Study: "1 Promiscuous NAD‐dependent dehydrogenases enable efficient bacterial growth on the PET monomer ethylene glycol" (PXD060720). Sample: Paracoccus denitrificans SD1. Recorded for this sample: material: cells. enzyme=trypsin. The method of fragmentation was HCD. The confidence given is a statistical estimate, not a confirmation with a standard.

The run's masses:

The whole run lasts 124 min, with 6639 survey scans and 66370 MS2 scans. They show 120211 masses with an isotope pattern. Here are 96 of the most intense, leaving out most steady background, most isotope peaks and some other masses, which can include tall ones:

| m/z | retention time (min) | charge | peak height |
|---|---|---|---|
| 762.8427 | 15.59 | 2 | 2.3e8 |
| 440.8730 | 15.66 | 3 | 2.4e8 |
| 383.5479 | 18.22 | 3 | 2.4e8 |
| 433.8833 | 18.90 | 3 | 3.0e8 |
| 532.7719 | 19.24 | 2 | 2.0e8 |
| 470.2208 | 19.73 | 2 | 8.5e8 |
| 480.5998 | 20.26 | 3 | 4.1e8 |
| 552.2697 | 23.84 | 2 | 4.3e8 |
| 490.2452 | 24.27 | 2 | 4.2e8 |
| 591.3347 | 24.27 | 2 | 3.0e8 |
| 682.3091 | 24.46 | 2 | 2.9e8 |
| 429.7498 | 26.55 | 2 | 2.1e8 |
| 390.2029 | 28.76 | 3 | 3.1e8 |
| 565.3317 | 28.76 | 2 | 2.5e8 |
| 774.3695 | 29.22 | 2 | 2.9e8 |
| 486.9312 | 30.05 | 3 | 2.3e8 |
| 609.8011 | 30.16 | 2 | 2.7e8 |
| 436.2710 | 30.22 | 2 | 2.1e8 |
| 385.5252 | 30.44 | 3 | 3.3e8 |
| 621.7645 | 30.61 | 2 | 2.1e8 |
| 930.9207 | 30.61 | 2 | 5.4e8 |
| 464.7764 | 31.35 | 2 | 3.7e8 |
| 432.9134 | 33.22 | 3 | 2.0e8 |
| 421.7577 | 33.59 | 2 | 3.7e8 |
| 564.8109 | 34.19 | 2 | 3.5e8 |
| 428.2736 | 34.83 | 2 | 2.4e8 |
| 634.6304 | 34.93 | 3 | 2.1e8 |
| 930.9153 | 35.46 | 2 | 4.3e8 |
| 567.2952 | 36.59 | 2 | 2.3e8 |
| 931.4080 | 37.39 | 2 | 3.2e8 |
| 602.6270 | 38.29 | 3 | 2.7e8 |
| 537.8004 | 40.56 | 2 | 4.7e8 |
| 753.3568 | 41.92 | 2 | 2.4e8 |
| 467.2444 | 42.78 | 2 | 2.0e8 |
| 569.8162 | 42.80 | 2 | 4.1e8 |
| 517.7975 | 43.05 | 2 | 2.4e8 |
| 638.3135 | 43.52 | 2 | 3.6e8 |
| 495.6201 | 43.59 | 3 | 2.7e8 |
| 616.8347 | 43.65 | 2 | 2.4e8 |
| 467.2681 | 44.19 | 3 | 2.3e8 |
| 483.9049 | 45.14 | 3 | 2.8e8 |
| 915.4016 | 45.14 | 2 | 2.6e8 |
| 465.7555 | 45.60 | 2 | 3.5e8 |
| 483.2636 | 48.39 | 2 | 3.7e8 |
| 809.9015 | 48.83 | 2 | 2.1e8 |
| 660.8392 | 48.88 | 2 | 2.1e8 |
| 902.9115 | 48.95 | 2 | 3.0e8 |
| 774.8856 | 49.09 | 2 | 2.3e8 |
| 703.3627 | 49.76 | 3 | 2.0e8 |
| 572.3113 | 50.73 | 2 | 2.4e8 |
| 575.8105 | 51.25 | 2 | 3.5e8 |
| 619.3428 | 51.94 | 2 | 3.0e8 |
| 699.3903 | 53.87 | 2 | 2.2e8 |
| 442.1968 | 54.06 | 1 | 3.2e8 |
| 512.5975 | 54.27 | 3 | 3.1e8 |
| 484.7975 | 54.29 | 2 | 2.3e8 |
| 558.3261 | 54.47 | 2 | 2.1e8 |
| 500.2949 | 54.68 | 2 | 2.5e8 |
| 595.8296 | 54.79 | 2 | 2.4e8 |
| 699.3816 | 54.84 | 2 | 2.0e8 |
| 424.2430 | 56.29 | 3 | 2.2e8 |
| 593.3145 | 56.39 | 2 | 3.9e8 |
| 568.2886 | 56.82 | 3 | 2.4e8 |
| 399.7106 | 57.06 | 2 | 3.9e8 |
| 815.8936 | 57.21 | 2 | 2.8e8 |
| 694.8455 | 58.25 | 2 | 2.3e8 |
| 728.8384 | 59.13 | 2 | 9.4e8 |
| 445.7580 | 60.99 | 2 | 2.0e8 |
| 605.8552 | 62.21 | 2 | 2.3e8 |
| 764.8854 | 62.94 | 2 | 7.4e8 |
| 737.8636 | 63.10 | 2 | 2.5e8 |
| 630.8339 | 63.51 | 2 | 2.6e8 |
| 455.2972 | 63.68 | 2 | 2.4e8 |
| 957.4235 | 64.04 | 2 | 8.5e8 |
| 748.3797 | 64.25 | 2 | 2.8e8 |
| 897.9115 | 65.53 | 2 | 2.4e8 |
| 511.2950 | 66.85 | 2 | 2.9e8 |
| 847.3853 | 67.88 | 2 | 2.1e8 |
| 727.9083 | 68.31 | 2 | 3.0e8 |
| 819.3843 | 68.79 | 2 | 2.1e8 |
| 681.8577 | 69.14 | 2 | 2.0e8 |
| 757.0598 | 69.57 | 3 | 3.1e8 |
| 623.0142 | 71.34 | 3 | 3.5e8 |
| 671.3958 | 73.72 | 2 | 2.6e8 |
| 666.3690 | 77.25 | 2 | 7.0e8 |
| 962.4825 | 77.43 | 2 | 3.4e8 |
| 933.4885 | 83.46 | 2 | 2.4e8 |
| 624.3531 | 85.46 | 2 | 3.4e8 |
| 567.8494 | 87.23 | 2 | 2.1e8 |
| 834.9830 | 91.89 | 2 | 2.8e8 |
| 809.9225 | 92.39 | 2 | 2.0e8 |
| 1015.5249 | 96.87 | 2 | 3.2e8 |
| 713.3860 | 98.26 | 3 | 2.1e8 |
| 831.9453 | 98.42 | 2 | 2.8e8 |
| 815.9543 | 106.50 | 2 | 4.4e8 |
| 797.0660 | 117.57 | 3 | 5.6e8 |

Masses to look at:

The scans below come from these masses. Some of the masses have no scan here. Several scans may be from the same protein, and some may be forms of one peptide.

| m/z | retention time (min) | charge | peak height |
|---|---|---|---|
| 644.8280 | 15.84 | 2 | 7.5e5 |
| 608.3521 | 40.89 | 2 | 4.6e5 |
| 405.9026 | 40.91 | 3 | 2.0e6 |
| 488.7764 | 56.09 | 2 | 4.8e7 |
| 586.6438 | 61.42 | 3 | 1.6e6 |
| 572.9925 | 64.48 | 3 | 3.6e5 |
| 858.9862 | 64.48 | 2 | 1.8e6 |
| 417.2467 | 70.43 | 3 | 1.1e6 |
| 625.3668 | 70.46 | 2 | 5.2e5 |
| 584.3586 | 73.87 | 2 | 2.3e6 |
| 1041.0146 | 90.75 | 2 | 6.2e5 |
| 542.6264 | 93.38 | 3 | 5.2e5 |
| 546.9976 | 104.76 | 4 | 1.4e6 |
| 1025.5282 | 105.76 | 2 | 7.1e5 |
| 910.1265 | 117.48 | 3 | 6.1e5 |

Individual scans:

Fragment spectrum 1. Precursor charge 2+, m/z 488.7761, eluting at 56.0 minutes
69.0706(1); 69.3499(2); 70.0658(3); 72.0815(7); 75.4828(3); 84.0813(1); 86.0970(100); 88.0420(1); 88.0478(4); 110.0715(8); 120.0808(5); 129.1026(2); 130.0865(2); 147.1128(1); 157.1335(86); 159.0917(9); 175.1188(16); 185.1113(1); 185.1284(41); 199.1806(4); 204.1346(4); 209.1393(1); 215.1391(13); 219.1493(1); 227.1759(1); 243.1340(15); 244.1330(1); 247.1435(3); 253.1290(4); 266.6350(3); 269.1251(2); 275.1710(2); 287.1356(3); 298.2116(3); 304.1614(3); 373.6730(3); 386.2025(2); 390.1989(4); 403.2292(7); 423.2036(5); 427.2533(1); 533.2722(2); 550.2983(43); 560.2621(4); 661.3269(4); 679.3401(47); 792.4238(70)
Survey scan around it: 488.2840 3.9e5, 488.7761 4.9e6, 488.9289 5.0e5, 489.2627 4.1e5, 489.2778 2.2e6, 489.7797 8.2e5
Fragment matches: no assignments
What it could be: unidentified

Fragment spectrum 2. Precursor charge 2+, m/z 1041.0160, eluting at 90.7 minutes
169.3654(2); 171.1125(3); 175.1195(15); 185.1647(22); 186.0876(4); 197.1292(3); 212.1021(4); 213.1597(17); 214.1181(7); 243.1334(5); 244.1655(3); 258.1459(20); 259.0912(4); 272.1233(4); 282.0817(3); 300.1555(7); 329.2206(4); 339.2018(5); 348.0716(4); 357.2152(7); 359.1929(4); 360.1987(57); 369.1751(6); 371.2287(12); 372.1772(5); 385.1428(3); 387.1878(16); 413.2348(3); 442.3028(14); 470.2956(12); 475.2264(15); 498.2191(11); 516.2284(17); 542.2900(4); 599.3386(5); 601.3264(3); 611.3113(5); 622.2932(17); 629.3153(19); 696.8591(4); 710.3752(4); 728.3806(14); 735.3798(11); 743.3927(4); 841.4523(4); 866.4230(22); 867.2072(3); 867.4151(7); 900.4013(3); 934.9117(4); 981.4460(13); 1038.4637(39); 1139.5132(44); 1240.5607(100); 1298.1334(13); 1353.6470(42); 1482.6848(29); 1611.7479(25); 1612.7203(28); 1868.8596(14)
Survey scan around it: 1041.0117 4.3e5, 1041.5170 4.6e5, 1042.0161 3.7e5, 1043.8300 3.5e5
Fragment matches:
175.1195	y1
360.1987	y3
475.2264	y4
622.2932	y5
735.3798	y6
866.4230	y7
981.4460	y8
1038.4637	y9
1139.5132	y10
1240.5607	y11
1353.6470	y12
1482.6848	y13
1611.7479	y14
1868.8596	y17
213.1597	b2
357.2152	b4
470.2956	b5
599.3386	b6
728.3806	b7
339.2018	b4-H2O
710.3752	b7-H2O
185.1647	a2
329.2206	a4
442.3028	a5
171.1125	internal GL
186.0876	internal GQ
243.1334	internal LE
258.1459	internal SGL
259.0912	internal EE
300.1555	internal GLE
372.1772	internal LEE
387.1878	internal SGLE
What it could be:
- LVSGLEEITTGDMLFDGQR (confidence 99%)
Source protein: Carbohydrate ABC transporter ATP-binding protein, CUT1 family (Pden_4439, A1BAF9)

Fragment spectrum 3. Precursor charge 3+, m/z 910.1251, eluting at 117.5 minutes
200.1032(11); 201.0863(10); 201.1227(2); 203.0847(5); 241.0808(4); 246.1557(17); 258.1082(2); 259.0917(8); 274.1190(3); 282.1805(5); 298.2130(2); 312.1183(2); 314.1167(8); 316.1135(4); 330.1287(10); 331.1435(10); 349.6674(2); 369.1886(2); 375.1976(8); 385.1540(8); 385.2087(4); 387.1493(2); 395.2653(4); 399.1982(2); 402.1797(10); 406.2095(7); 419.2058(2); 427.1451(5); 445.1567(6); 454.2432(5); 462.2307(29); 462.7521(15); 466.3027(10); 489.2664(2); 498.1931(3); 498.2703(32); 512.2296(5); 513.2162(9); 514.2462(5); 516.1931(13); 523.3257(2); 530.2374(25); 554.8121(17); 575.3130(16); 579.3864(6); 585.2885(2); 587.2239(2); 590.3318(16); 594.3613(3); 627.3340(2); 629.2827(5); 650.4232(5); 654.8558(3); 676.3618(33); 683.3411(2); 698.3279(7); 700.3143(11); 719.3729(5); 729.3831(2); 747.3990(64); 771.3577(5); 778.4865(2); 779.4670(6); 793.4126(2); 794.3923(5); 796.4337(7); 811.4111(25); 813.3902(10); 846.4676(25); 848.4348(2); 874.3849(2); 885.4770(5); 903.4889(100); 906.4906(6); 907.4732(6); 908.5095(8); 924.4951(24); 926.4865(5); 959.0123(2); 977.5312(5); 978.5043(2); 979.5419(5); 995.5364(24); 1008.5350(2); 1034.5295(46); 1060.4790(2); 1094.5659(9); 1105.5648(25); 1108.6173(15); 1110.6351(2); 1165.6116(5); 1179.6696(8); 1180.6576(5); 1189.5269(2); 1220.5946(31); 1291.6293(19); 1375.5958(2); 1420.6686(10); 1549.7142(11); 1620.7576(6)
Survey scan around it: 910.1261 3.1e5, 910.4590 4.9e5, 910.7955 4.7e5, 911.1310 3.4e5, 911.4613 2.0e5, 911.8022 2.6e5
Fragment matches:
246.1557	y2
375.1976	y3
462.2307	y4
575.3130	y5
676.3618	y6
747.3990	y7
846.4676	y8
903.4889	y9
1034.5295	y10
1105.5648	y11
1220.5946	y12
1291.6293	y13
1420.6686	y14
1549.7142	y15
1620.7576	y16
200.1032	b2
331.1435	b3
402.1797	b4
530.2374	b5
698.3279	b7
811.4111	b8
924.4951	b9
995.5364	b10
1108.6173	b11
729.3831	y7-H2O
885.4770	y9-H2O
314.1167	b3-NH3
385.1540	b4-NH3
512.2296	b5-H2O
513.2162	b5-NH3
794.3923	b8-NH3
906.4906	b9-H2O
907.4732	b9-NH3
977.5312	b10-H2O
978.5043	b10-NH3
201.0863	internal AE
201.1227	internal LS
203.0847	internal AM
241.0808	internal EE-H2O
258.1082	internal ADA
259.0917	internal EE
282.1805	internal PAL
298.2130	internal ALI
312.1183	internal AEE-H2O
316.1135	internal EAD
330.1287	internal AEE
385.2087	internal ALAE
387.1493	internal EADA
395.2653	internal PALI
445.1567	internal EEAD
466.3027	internal PALIA
579.3864	internal PALIAL
What it could be:
- QAMAQPALIALAEEADAMGVATLSEAR (confidence 99%)
Source protein: Heparinase II/III family protein (Pden_2719, A1B5K9)

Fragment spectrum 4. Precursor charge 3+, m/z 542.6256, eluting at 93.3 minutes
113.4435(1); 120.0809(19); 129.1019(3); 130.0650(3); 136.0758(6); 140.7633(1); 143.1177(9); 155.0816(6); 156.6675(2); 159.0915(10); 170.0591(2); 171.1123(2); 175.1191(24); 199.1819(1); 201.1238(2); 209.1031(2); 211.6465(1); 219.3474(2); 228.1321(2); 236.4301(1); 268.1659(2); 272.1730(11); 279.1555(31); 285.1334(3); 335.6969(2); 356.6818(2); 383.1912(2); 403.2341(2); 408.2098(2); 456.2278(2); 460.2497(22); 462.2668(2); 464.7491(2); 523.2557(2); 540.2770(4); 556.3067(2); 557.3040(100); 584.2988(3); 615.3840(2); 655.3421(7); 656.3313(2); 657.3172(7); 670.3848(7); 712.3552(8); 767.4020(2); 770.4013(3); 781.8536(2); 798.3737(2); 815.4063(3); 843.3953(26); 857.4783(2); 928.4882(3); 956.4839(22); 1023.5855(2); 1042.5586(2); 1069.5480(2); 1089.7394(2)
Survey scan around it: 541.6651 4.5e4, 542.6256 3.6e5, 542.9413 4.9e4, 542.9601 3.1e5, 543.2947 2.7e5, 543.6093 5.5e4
Fragment matches:
175.1191	y1
403.2341	y3
460.2497	y4
557.3040	y5
279.1555	y5^2+
670.3848	y6
335.6969	y6^2+
1042.5586	y10
584.2988	b4
655.3421	b5
712.3552	b6
356.6818	b6^2+
843.3953	b7
956.4839	b8
1069.5480	b9
540.2770	y5-NH3
272.1730	a2
556.3067	a4
815.4063	a7
928.4882	a8
143.1177	internal GL-CO
155.0816	internal PG
171.1123	internal GL
209.1031	internal HA
268.1659	internal LPG
285.1334	internal FH
383.1912	internal PGLD
120.0809	imm F
159.0915	imm W
What it could be:
- WIFHAGMILPGLDR (confidence 99%)
Source protein: Heparinase II/III family protein (Pden_2719, A1B5K9)

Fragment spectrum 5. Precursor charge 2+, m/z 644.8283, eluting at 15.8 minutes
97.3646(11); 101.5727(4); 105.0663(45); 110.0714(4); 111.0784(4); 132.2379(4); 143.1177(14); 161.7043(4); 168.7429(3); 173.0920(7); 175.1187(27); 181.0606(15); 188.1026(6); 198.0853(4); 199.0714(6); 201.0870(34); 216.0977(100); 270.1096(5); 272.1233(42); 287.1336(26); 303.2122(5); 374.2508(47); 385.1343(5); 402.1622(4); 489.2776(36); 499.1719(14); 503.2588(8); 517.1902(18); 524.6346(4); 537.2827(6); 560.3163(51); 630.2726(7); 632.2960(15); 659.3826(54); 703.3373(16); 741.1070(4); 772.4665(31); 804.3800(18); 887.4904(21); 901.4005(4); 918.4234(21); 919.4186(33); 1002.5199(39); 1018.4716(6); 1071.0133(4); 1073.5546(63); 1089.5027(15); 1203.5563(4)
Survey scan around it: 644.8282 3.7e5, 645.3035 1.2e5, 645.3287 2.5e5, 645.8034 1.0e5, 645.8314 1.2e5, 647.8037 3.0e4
Fragment matches: no assignments
What it could be: none found

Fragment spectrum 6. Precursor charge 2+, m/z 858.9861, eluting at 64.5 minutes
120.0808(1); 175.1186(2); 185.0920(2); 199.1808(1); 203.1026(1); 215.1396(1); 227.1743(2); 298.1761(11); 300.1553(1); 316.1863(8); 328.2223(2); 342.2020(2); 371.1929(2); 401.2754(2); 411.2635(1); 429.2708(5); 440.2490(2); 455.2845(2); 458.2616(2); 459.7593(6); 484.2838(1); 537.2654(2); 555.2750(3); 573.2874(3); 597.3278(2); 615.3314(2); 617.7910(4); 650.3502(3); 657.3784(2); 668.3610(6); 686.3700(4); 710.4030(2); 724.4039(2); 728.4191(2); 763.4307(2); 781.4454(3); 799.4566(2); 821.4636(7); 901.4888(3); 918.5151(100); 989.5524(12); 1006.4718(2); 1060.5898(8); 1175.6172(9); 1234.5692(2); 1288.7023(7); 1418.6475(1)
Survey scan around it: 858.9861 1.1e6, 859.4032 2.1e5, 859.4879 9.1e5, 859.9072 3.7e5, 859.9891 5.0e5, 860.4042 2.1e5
Fragment matches:
175.1186	y1
724.4039	y8
821.4636	y9
918.5151	y10
459.7593	y10^2+
989.5524	y11
1060.5898	y12
1175.6172	y13
1288.7023	y14
203.1026	b2
316.1863	b3
429.2708	b4
657.3784	b6
728.4191	b7
799.4566	b8
901.4888	y10-NH3
185.0920	b2-H2O
298.1761	b3-H2O
411.2635	b4-H2O
710.4030	b7-H2O
781.4454	b8-H2O
401.2754	a4
199.1808	internal LI-CO
215.1396	internal TL
227.1743	internal LI
300.1553	internal LDA
328.2223	internal TLI
342.2020	internal ILD
371.1929	internal LDAA
455.2845	internal LILD
What it could be:
- TTLILDAAPPPGGPAAVR (confidence 99%)
Source protein: Heparinase II/III family protein (Pden_2719, A1B5K9)

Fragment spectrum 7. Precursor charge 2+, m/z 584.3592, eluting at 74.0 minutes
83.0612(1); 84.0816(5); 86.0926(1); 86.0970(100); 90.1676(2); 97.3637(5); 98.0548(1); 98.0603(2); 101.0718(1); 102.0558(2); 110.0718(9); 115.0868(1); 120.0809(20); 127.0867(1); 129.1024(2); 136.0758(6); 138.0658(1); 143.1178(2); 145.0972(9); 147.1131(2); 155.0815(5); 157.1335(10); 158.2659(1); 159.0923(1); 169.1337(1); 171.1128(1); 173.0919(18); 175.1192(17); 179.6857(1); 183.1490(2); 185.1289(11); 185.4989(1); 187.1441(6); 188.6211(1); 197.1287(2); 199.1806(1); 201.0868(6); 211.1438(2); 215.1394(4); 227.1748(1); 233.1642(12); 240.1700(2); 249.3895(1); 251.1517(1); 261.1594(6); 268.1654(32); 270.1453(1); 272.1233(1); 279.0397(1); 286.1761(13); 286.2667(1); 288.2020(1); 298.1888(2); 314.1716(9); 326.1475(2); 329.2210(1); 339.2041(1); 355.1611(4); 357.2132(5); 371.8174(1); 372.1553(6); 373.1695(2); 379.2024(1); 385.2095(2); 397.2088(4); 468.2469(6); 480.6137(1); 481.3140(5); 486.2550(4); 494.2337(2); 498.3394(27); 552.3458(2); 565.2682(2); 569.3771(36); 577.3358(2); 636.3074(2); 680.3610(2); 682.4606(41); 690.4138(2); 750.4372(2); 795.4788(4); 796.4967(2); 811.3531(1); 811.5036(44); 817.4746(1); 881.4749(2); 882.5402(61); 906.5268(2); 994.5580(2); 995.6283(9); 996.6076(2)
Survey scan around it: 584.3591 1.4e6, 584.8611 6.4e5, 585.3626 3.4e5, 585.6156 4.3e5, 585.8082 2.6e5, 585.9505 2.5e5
Fragment matches:
175.1192	y1
288.2020	y2
498.3394	y4
569.3771	y5
682.4606	y6
811.5036	y7
882.5402	y8
995.6283	y9
173.0919	b2
286.1761	b3
357.2132	b4
486.2550	b5
481.3140	y4-NH3
552.3458	y5-NH3
155.0815	b2-H2O
268.1654	b3-H2O
339.2041	b4-H2O
468.2469	b5-H2O
145.0972	a2
329.2210	a4
157.1335	internal IA-CO
183.1490	internal PI-CO
185.1289	internal IA
187.1441	internal TI-CO
197.1287	internal TI-H2O
199.1806	internal IL-CO
201.0868	internal AE
211.1438	internal PI
215.1394	internal TI
227.1748	internal IL
314.1716	internal IAE
385.2095	internal AEIA
86.0970	imm L/I
102.0558	imm E
What it could be:
- ATIAEIAPILR (confidence 99%)
Source protein: Heparinase II/III family protein (Pden_2719, A1B5K9)

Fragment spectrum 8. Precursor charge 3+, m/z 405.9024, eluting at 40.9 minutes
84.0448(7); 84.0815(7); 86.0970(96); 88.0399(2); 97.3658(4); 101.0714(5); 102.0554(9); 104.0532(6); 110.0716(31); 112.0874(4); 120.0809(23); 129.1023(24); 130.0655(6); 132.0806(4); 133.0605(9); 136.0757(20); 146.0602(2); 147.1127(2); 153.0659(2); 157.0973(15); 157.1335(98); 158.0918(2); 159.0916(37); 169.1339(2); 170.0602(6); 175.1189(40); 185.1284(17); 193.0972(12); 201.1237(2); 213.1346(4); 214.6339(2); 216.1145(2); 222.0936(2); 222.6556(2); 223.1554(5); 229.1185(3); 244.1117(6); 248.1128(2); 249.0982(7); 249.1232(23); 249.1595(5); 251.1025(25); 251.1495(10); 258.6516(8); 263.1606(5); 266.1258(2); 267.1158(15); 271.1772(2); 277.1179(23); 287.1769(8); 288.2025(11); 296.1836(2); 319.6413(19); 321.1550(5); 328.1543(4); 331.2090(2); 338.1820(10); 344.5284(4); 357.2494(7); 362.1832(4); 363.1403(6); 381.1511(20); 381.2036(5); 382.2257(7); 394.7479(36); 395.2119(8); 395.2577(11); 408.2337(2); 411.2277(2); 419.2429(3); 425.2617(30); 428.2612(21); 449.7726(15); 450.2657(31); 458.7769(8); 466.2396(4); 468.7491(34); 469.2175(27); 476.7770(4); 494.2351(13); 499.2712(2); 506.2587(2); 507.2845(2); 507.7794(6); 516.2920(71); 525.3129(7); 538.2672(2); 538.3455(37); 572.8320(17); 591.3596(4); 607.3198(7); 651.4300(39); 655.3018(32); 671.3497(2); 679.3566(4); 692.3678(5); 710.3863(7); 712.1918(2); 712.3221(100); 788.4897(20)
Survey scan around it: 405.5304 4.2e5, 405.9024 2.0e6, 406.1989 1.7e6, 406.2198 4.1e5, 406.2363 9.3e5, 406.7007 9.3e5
Fragment matches:
175.1189	y1
288.2025	y2
425.2617	y3
213.1346	y3^2+
538.3455	y4
651.4300	y5
788.4897	y6
394.7479	y6^2+
458.7769	y7^2+
516.2920	y8^2+
344.5284	y8^3+
572.8320	y9^2+
382.2257	y9^3+
185.1284	b2
158.0918	y1-NH3
271.1772	y2-NH3
408.2337	y3-NH3
450.2657	y7-NH3^2+
507.2845	y8-H2O^2+
507.7794	y8-NH3^2+
157.1335	a2
201.1237	internal LD-CO
223.1554	internal HL-CO
229.1185	internal LD
251.1495	internal HL
266.1258	internal QH
381.1511	internal DQH
494.2351	internal LDQH
84.0448	imm Q-NH3
86.0970	imm L/I
88.0399	imm D
101.0714	imm Q
110.0716	imm H
112.0874	imm R-NH3
What it could be:
- ALDQHLIHLR (confidence 99%)
Source protein: Heparinase II/III family protein (Pden_2719, A1B5K9)
Likely also present: VDKYWPPVGR/3 at m/z 406.22, with y3 331.2090, y4 428.2612, b4 506.2587, y5 525.3129

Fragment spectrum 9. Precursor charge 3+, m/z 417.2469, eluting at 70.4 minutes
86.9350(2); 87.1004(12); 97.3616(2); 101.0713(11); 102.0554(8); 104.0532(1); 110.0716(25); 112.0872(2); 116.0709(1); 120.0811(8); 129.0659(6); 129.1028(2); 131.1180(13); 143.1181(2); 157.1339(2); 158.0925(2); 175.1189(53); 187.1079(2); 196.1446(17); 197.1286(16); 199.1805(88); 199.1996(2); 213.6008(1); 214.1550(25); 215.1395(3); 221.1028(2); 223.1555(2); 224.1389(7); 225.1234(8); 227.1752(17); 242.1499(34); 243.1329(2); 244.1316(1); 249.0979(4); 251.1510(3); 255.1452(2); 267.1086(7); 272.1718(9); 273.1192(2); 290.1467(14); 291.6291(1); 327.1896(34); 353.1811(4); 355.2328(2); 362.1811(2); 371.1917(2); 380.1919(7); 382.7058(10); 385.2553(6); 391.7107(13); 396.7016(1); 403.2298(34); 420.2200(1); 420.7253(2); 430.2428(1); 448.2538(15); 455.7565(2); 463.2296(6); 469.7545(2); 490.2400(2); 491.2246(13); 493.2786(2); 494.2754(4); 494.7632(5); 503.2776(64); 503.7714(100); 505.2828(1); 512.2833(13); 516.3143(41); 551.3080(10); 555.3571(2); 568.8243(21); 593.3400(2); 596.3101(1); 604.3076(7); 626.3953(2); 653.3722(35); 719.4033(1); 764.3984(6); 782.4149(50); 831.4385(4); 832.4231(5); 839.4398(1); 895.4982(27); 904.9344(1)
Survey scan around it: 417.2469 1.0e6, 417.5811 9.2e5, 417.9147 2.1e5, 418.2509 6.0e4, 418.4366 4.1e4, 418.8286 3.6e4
Fragment matches:
175.1189	y1
290.1467	y2
403.2298	y3
516.3143	y4
653.3722	y5
327.1896	y5^2+
782.4149	y6
391.7107	y6^2+
895.4982	y7
448.2538	y7^2+
512.2833	y8^2+
568.8243	y9^2+
227.1752	b2
355.2328	b3
158.0925	y1-NH3
273.1192	y2-NH3
764.3984	y6-H2O
382.7058	y6-H2O^2+
503.2776	y8-H2O^2+
503.7714	y8-NH3^2+
199.1805	a2
214.1550	internal LQ-CO
215.1395	internal IE-CO
223.1555	internal HL-CO
225.1234	internal IE-H2O
242.1499	internal LQ
243.1329	internal IE
249.0979	internal EH-H2O
251.1510	internal HL
267.1086	internal EH
353.1811	internal QIE-H2O
362.1811	internal IEH-H2O
371.1917	internal QIE
380.1919	internal IEH
493.2786	internal IEHL
101.0713	imm Q
102.0554	imm E
110.0716	imm H
112.0872	imm R-NH3
What it could be:
- LLQIEHLLDR (confidence 99%)
Source protein: Carbohydrate ABC transporter ATP-binding protein, CUT1 family (Pden_4439, A1BAF9)

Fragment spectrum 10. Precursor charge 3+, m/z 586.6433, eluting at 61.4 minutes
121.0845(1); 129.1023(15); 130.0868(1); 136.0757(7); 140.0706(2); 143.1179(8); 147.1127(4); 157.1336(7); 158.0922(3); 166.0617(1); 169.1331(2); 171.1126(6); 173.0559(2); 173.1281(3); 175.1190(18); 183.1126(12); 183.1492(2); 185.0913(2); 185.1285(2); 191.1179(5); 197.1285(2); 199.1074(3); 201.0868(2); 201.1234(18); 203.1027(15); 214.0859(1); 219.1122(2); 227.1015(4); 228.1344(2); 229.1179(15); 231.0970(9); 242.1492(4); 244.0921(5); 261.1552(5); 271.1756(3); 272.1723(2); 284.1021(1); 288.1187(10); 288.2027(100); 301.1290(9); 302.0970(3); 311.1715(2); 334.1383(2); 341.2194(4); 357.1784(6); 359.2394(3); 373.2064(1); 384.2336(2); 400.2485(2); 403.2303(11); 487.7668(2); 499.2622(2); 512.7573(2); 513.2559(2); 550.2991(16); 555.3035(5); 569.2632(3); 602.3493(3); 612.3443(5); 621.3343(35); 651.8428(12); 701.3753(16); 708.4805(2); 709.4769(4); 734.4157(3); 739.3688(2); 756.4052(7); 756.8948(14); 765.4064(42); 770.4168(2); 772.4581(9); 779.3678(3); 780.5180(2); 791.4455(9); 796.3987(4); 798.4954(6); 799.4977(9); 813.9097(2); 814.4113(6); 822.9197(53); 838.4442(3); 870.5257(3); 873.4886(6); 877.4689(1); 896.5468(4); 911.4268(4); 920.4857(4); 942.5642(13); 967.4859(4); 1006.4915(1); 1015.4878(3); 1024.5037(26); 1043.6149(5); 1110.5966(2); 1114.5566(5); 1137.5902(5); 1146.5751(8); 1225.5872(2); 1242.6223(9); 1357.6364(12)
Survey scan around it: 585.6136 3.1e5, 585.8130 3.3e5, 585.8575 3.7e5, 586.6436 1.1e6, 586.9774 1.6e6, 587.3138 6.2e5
Fragment matches:
175.1190	y1
288.2027	y2
403.2303	y3
550.2991	y4
621.3343	y5
311.1715	y5^2+
734.4157	y6
791.4455	y7
920.4857	y8
1146.5751	y10
651.8428	y11^2+
701.3753	y12^2+
765.4064	y13^2+
822.9197	y14^2+
229.1179	b2
357.1784	b3
612.3443	b5
838.4442	b7
967.4859	b8
1024.5037	b9
512.7573	b9^2+
1137.5902	b10
158.0922	y1-NH3
271.1756	y2-NH3
756.4052	y13-H2O^2+
756.8948	y13-NH3^2+
813.9097	y14-H2O^2+
814.4113	y14-NH3^2+
1006.4915	b9-H2O
201.1234	a2
143.1179	internal GL-CO
157.1336	internal LA-CO
171.1126	internal GL
185.1285	internal LA
191.1179	internal AF-CO
199.1074	internal PE-CO
219.1122	internal AF
227.1015	internal PE
228.1344	internal QV
242.1492	internal GLA
244.0921	internal DQ
334.1383	internal AFD
384.2336	internal QVR
499.2622	internal DQVR
513.2559	b9^2+ isotope
What it could be:
- LDQVRPEEGLAFDIR (confidence 99%)
Source protein: Heparinase II/III family protein (Pden_2719, A1B5K9)

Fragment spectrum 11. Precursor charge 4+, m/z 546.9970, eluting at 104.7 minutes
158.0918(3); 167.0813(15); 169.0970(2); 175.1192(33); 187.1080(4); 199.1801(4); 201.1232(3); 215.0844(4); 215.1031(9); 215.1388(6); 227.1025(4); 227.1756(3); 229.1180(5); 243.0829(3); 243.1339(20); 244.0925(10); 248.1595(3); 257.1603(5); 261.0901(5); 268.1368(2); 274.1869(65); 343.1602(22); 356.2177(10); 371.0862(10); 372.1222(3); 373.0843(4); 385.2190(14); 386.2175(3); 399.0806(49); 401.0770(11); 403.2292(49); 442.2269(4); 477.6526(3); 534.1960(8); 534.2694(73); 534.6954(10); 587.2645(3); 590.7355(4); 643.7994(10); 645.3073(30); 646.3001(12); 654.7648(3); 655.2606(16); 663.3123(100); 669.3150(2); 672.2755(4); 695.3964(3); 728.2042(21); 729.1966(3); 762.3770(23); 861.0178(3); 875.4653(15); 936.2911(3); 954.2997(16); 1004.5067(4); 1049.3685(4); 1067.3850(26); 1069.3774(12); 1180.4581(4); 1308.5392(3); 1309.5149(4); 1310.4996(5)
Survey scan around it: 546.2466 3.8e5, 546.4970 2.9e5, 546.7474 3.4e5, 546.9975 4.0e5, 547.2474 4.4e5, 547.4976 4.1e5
Fragment matches: no assignments
What it could be: unidentified

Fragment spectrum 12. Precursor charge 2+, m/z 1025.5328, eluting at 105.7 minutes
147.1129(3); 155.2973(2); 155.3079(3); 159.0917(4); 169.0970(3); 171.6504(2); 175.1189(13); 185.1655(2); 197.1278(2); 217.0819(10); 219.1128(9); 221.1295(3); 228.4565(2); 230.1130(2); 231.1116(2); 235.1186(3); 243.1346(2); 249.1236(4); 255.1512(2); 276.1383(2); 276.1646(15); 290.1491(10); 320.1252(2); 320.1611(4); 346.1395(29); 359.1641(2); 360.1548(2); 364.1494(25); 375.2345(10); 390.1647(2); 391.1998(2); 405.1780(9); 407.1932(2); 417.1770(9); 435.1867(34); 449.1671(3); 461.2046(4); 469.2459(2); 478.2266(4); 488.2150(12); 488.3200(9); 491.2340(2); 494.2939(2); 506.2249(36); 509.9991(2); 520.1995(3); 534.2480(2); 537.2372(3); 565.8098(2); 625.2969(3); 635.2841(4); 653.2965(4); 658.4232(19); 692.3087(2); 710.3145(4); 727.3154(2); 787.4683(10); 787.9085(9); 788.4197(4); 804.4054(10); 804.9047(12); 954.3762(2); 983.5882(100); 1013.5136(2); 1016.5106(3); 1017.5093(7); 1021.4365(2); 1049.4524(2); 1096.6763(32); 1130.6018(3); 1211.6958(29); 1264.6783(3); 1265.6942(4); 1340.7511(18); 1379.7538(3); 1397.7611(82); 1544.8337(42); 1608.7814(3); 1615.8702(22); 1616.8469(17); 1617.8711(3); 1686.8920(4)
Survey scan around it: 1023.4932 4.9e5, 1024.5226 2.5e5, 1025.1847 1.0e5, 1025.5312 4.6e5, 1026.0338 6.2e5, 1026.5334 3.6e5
Fragment matches:
175.1189	y1
276.1646	y2
375.2345	y3
488.3200	y4
658.4232	y6
787.4683	y7
983.5882	y9
1096.6763	y10
1211.6958	y11
1340.7511	y12
1397.7611	y13
1544.8337	y14
1615.8702	y15
1686.8920	y16
217.0819	b2
364.1494	b3
435.1867	b4
506.2249	b5
653.2965	b6
710.3145	b7
954.3762	b9
1379.7538	y13-H2O
346.1395	b3-H2O
417.1770	b4-H2O
488.2150	b5-H2O
635.2841	b6-H2O
692.3087	b7-H2O
1049.4524	b10-H2O
407.1932	a4
478.2266	a5
625.2969	a6
197.1278	internal PV
219.1128	internal FA
221.1295	internal TF-CO
231.1116	internal TF-H2O
249.1236	internal TF
290.1491	internal FAA
320.1611	internal TFA
391.1998	internal TFAA
405.1780	internal AFGE
449.1671	internal FGED
What it could be:
- DTFAAFGEDLPVEGLLVTR (confidence 90%)
Source protein: Ribokinase (rbsK, A1B4F5)

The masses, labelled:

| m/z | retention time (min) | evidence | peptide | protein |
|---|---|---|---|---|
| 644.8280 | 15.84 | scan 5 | not assigned | - |
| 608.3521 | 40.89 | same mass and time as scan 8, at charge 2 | ALDQHLIHLR | Heparinase II/III family protein (A1B5K9) |
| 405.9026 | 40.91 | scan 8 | ALDQHLIHLR | Heparinase II/III family protein (A1B5K9) |
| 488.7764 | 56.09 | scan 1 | not assigned | - |
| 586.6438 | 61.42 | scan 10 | LDQVRPEEGLAFDIR | Heparinase II/III family protein (A1B5K9) |
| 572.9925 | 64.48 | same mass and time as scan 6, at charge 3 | TTLILDAAPPPGGPAAVR | Heparinase II/III family protein (A1B5K9) |
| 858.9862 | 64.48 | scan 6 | TTLILDAAPPPGGPAAVR | Heparinase II/III family protein (A1B5K9) |
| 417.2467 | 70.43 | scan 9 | LLQIEHLLDR | Carbohydrate ABC transporter ATP-binding protein, CUT1 family (A1BAF9) |
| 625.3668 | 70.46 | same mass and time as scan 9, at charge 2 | LLQIEHLLDR | Carbohydrate ABC transporter ATP-binding protein, CUT1 family (A1BAF9) |
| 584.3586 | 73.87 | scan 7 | ATIAEIAPILR | Heparinase II/III family protein (A1B5K9) |
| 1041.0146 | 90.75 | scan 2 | LVSGLEEITTGDMLFDGQR | Carbohydrate ABC transporter ATP-binding protein, CUT1 family (A1BAF9) |
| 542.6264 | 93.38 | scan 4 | WIFHAGMILPGLDR | Heparinase II/III family protein (A1B5K9) |
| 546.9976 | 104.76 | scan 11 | not assigned | - |
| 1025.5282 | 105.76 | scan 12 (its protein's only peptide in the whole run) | DTFAAFGEDLPVEGLLVTR | rbsK (rests on one peptide) |
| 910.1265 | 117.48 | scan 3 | QAMAQPALIALAEEADAMGVATLSEAR | Heparinase II/III family protein (A1B5K9) |

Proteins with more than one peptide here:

- Scans 2 and 9: 2 peptides of Carbohydrate ABC transporter ATP-binding protein, CUT1 family (Pden_4439, A1BAF9). These scans cover residues 48-66 and 120-129 of its 333 residues.
- Scans 3, 4, 6, 7, 8 and 10: 6 peptides of Heparinase II/III family protein (Pden_2719, A1B5K9). These scans cover residues 112-125, 134-143, 173-199, 231-241, 293-310 and 455-469 of its 549 residues.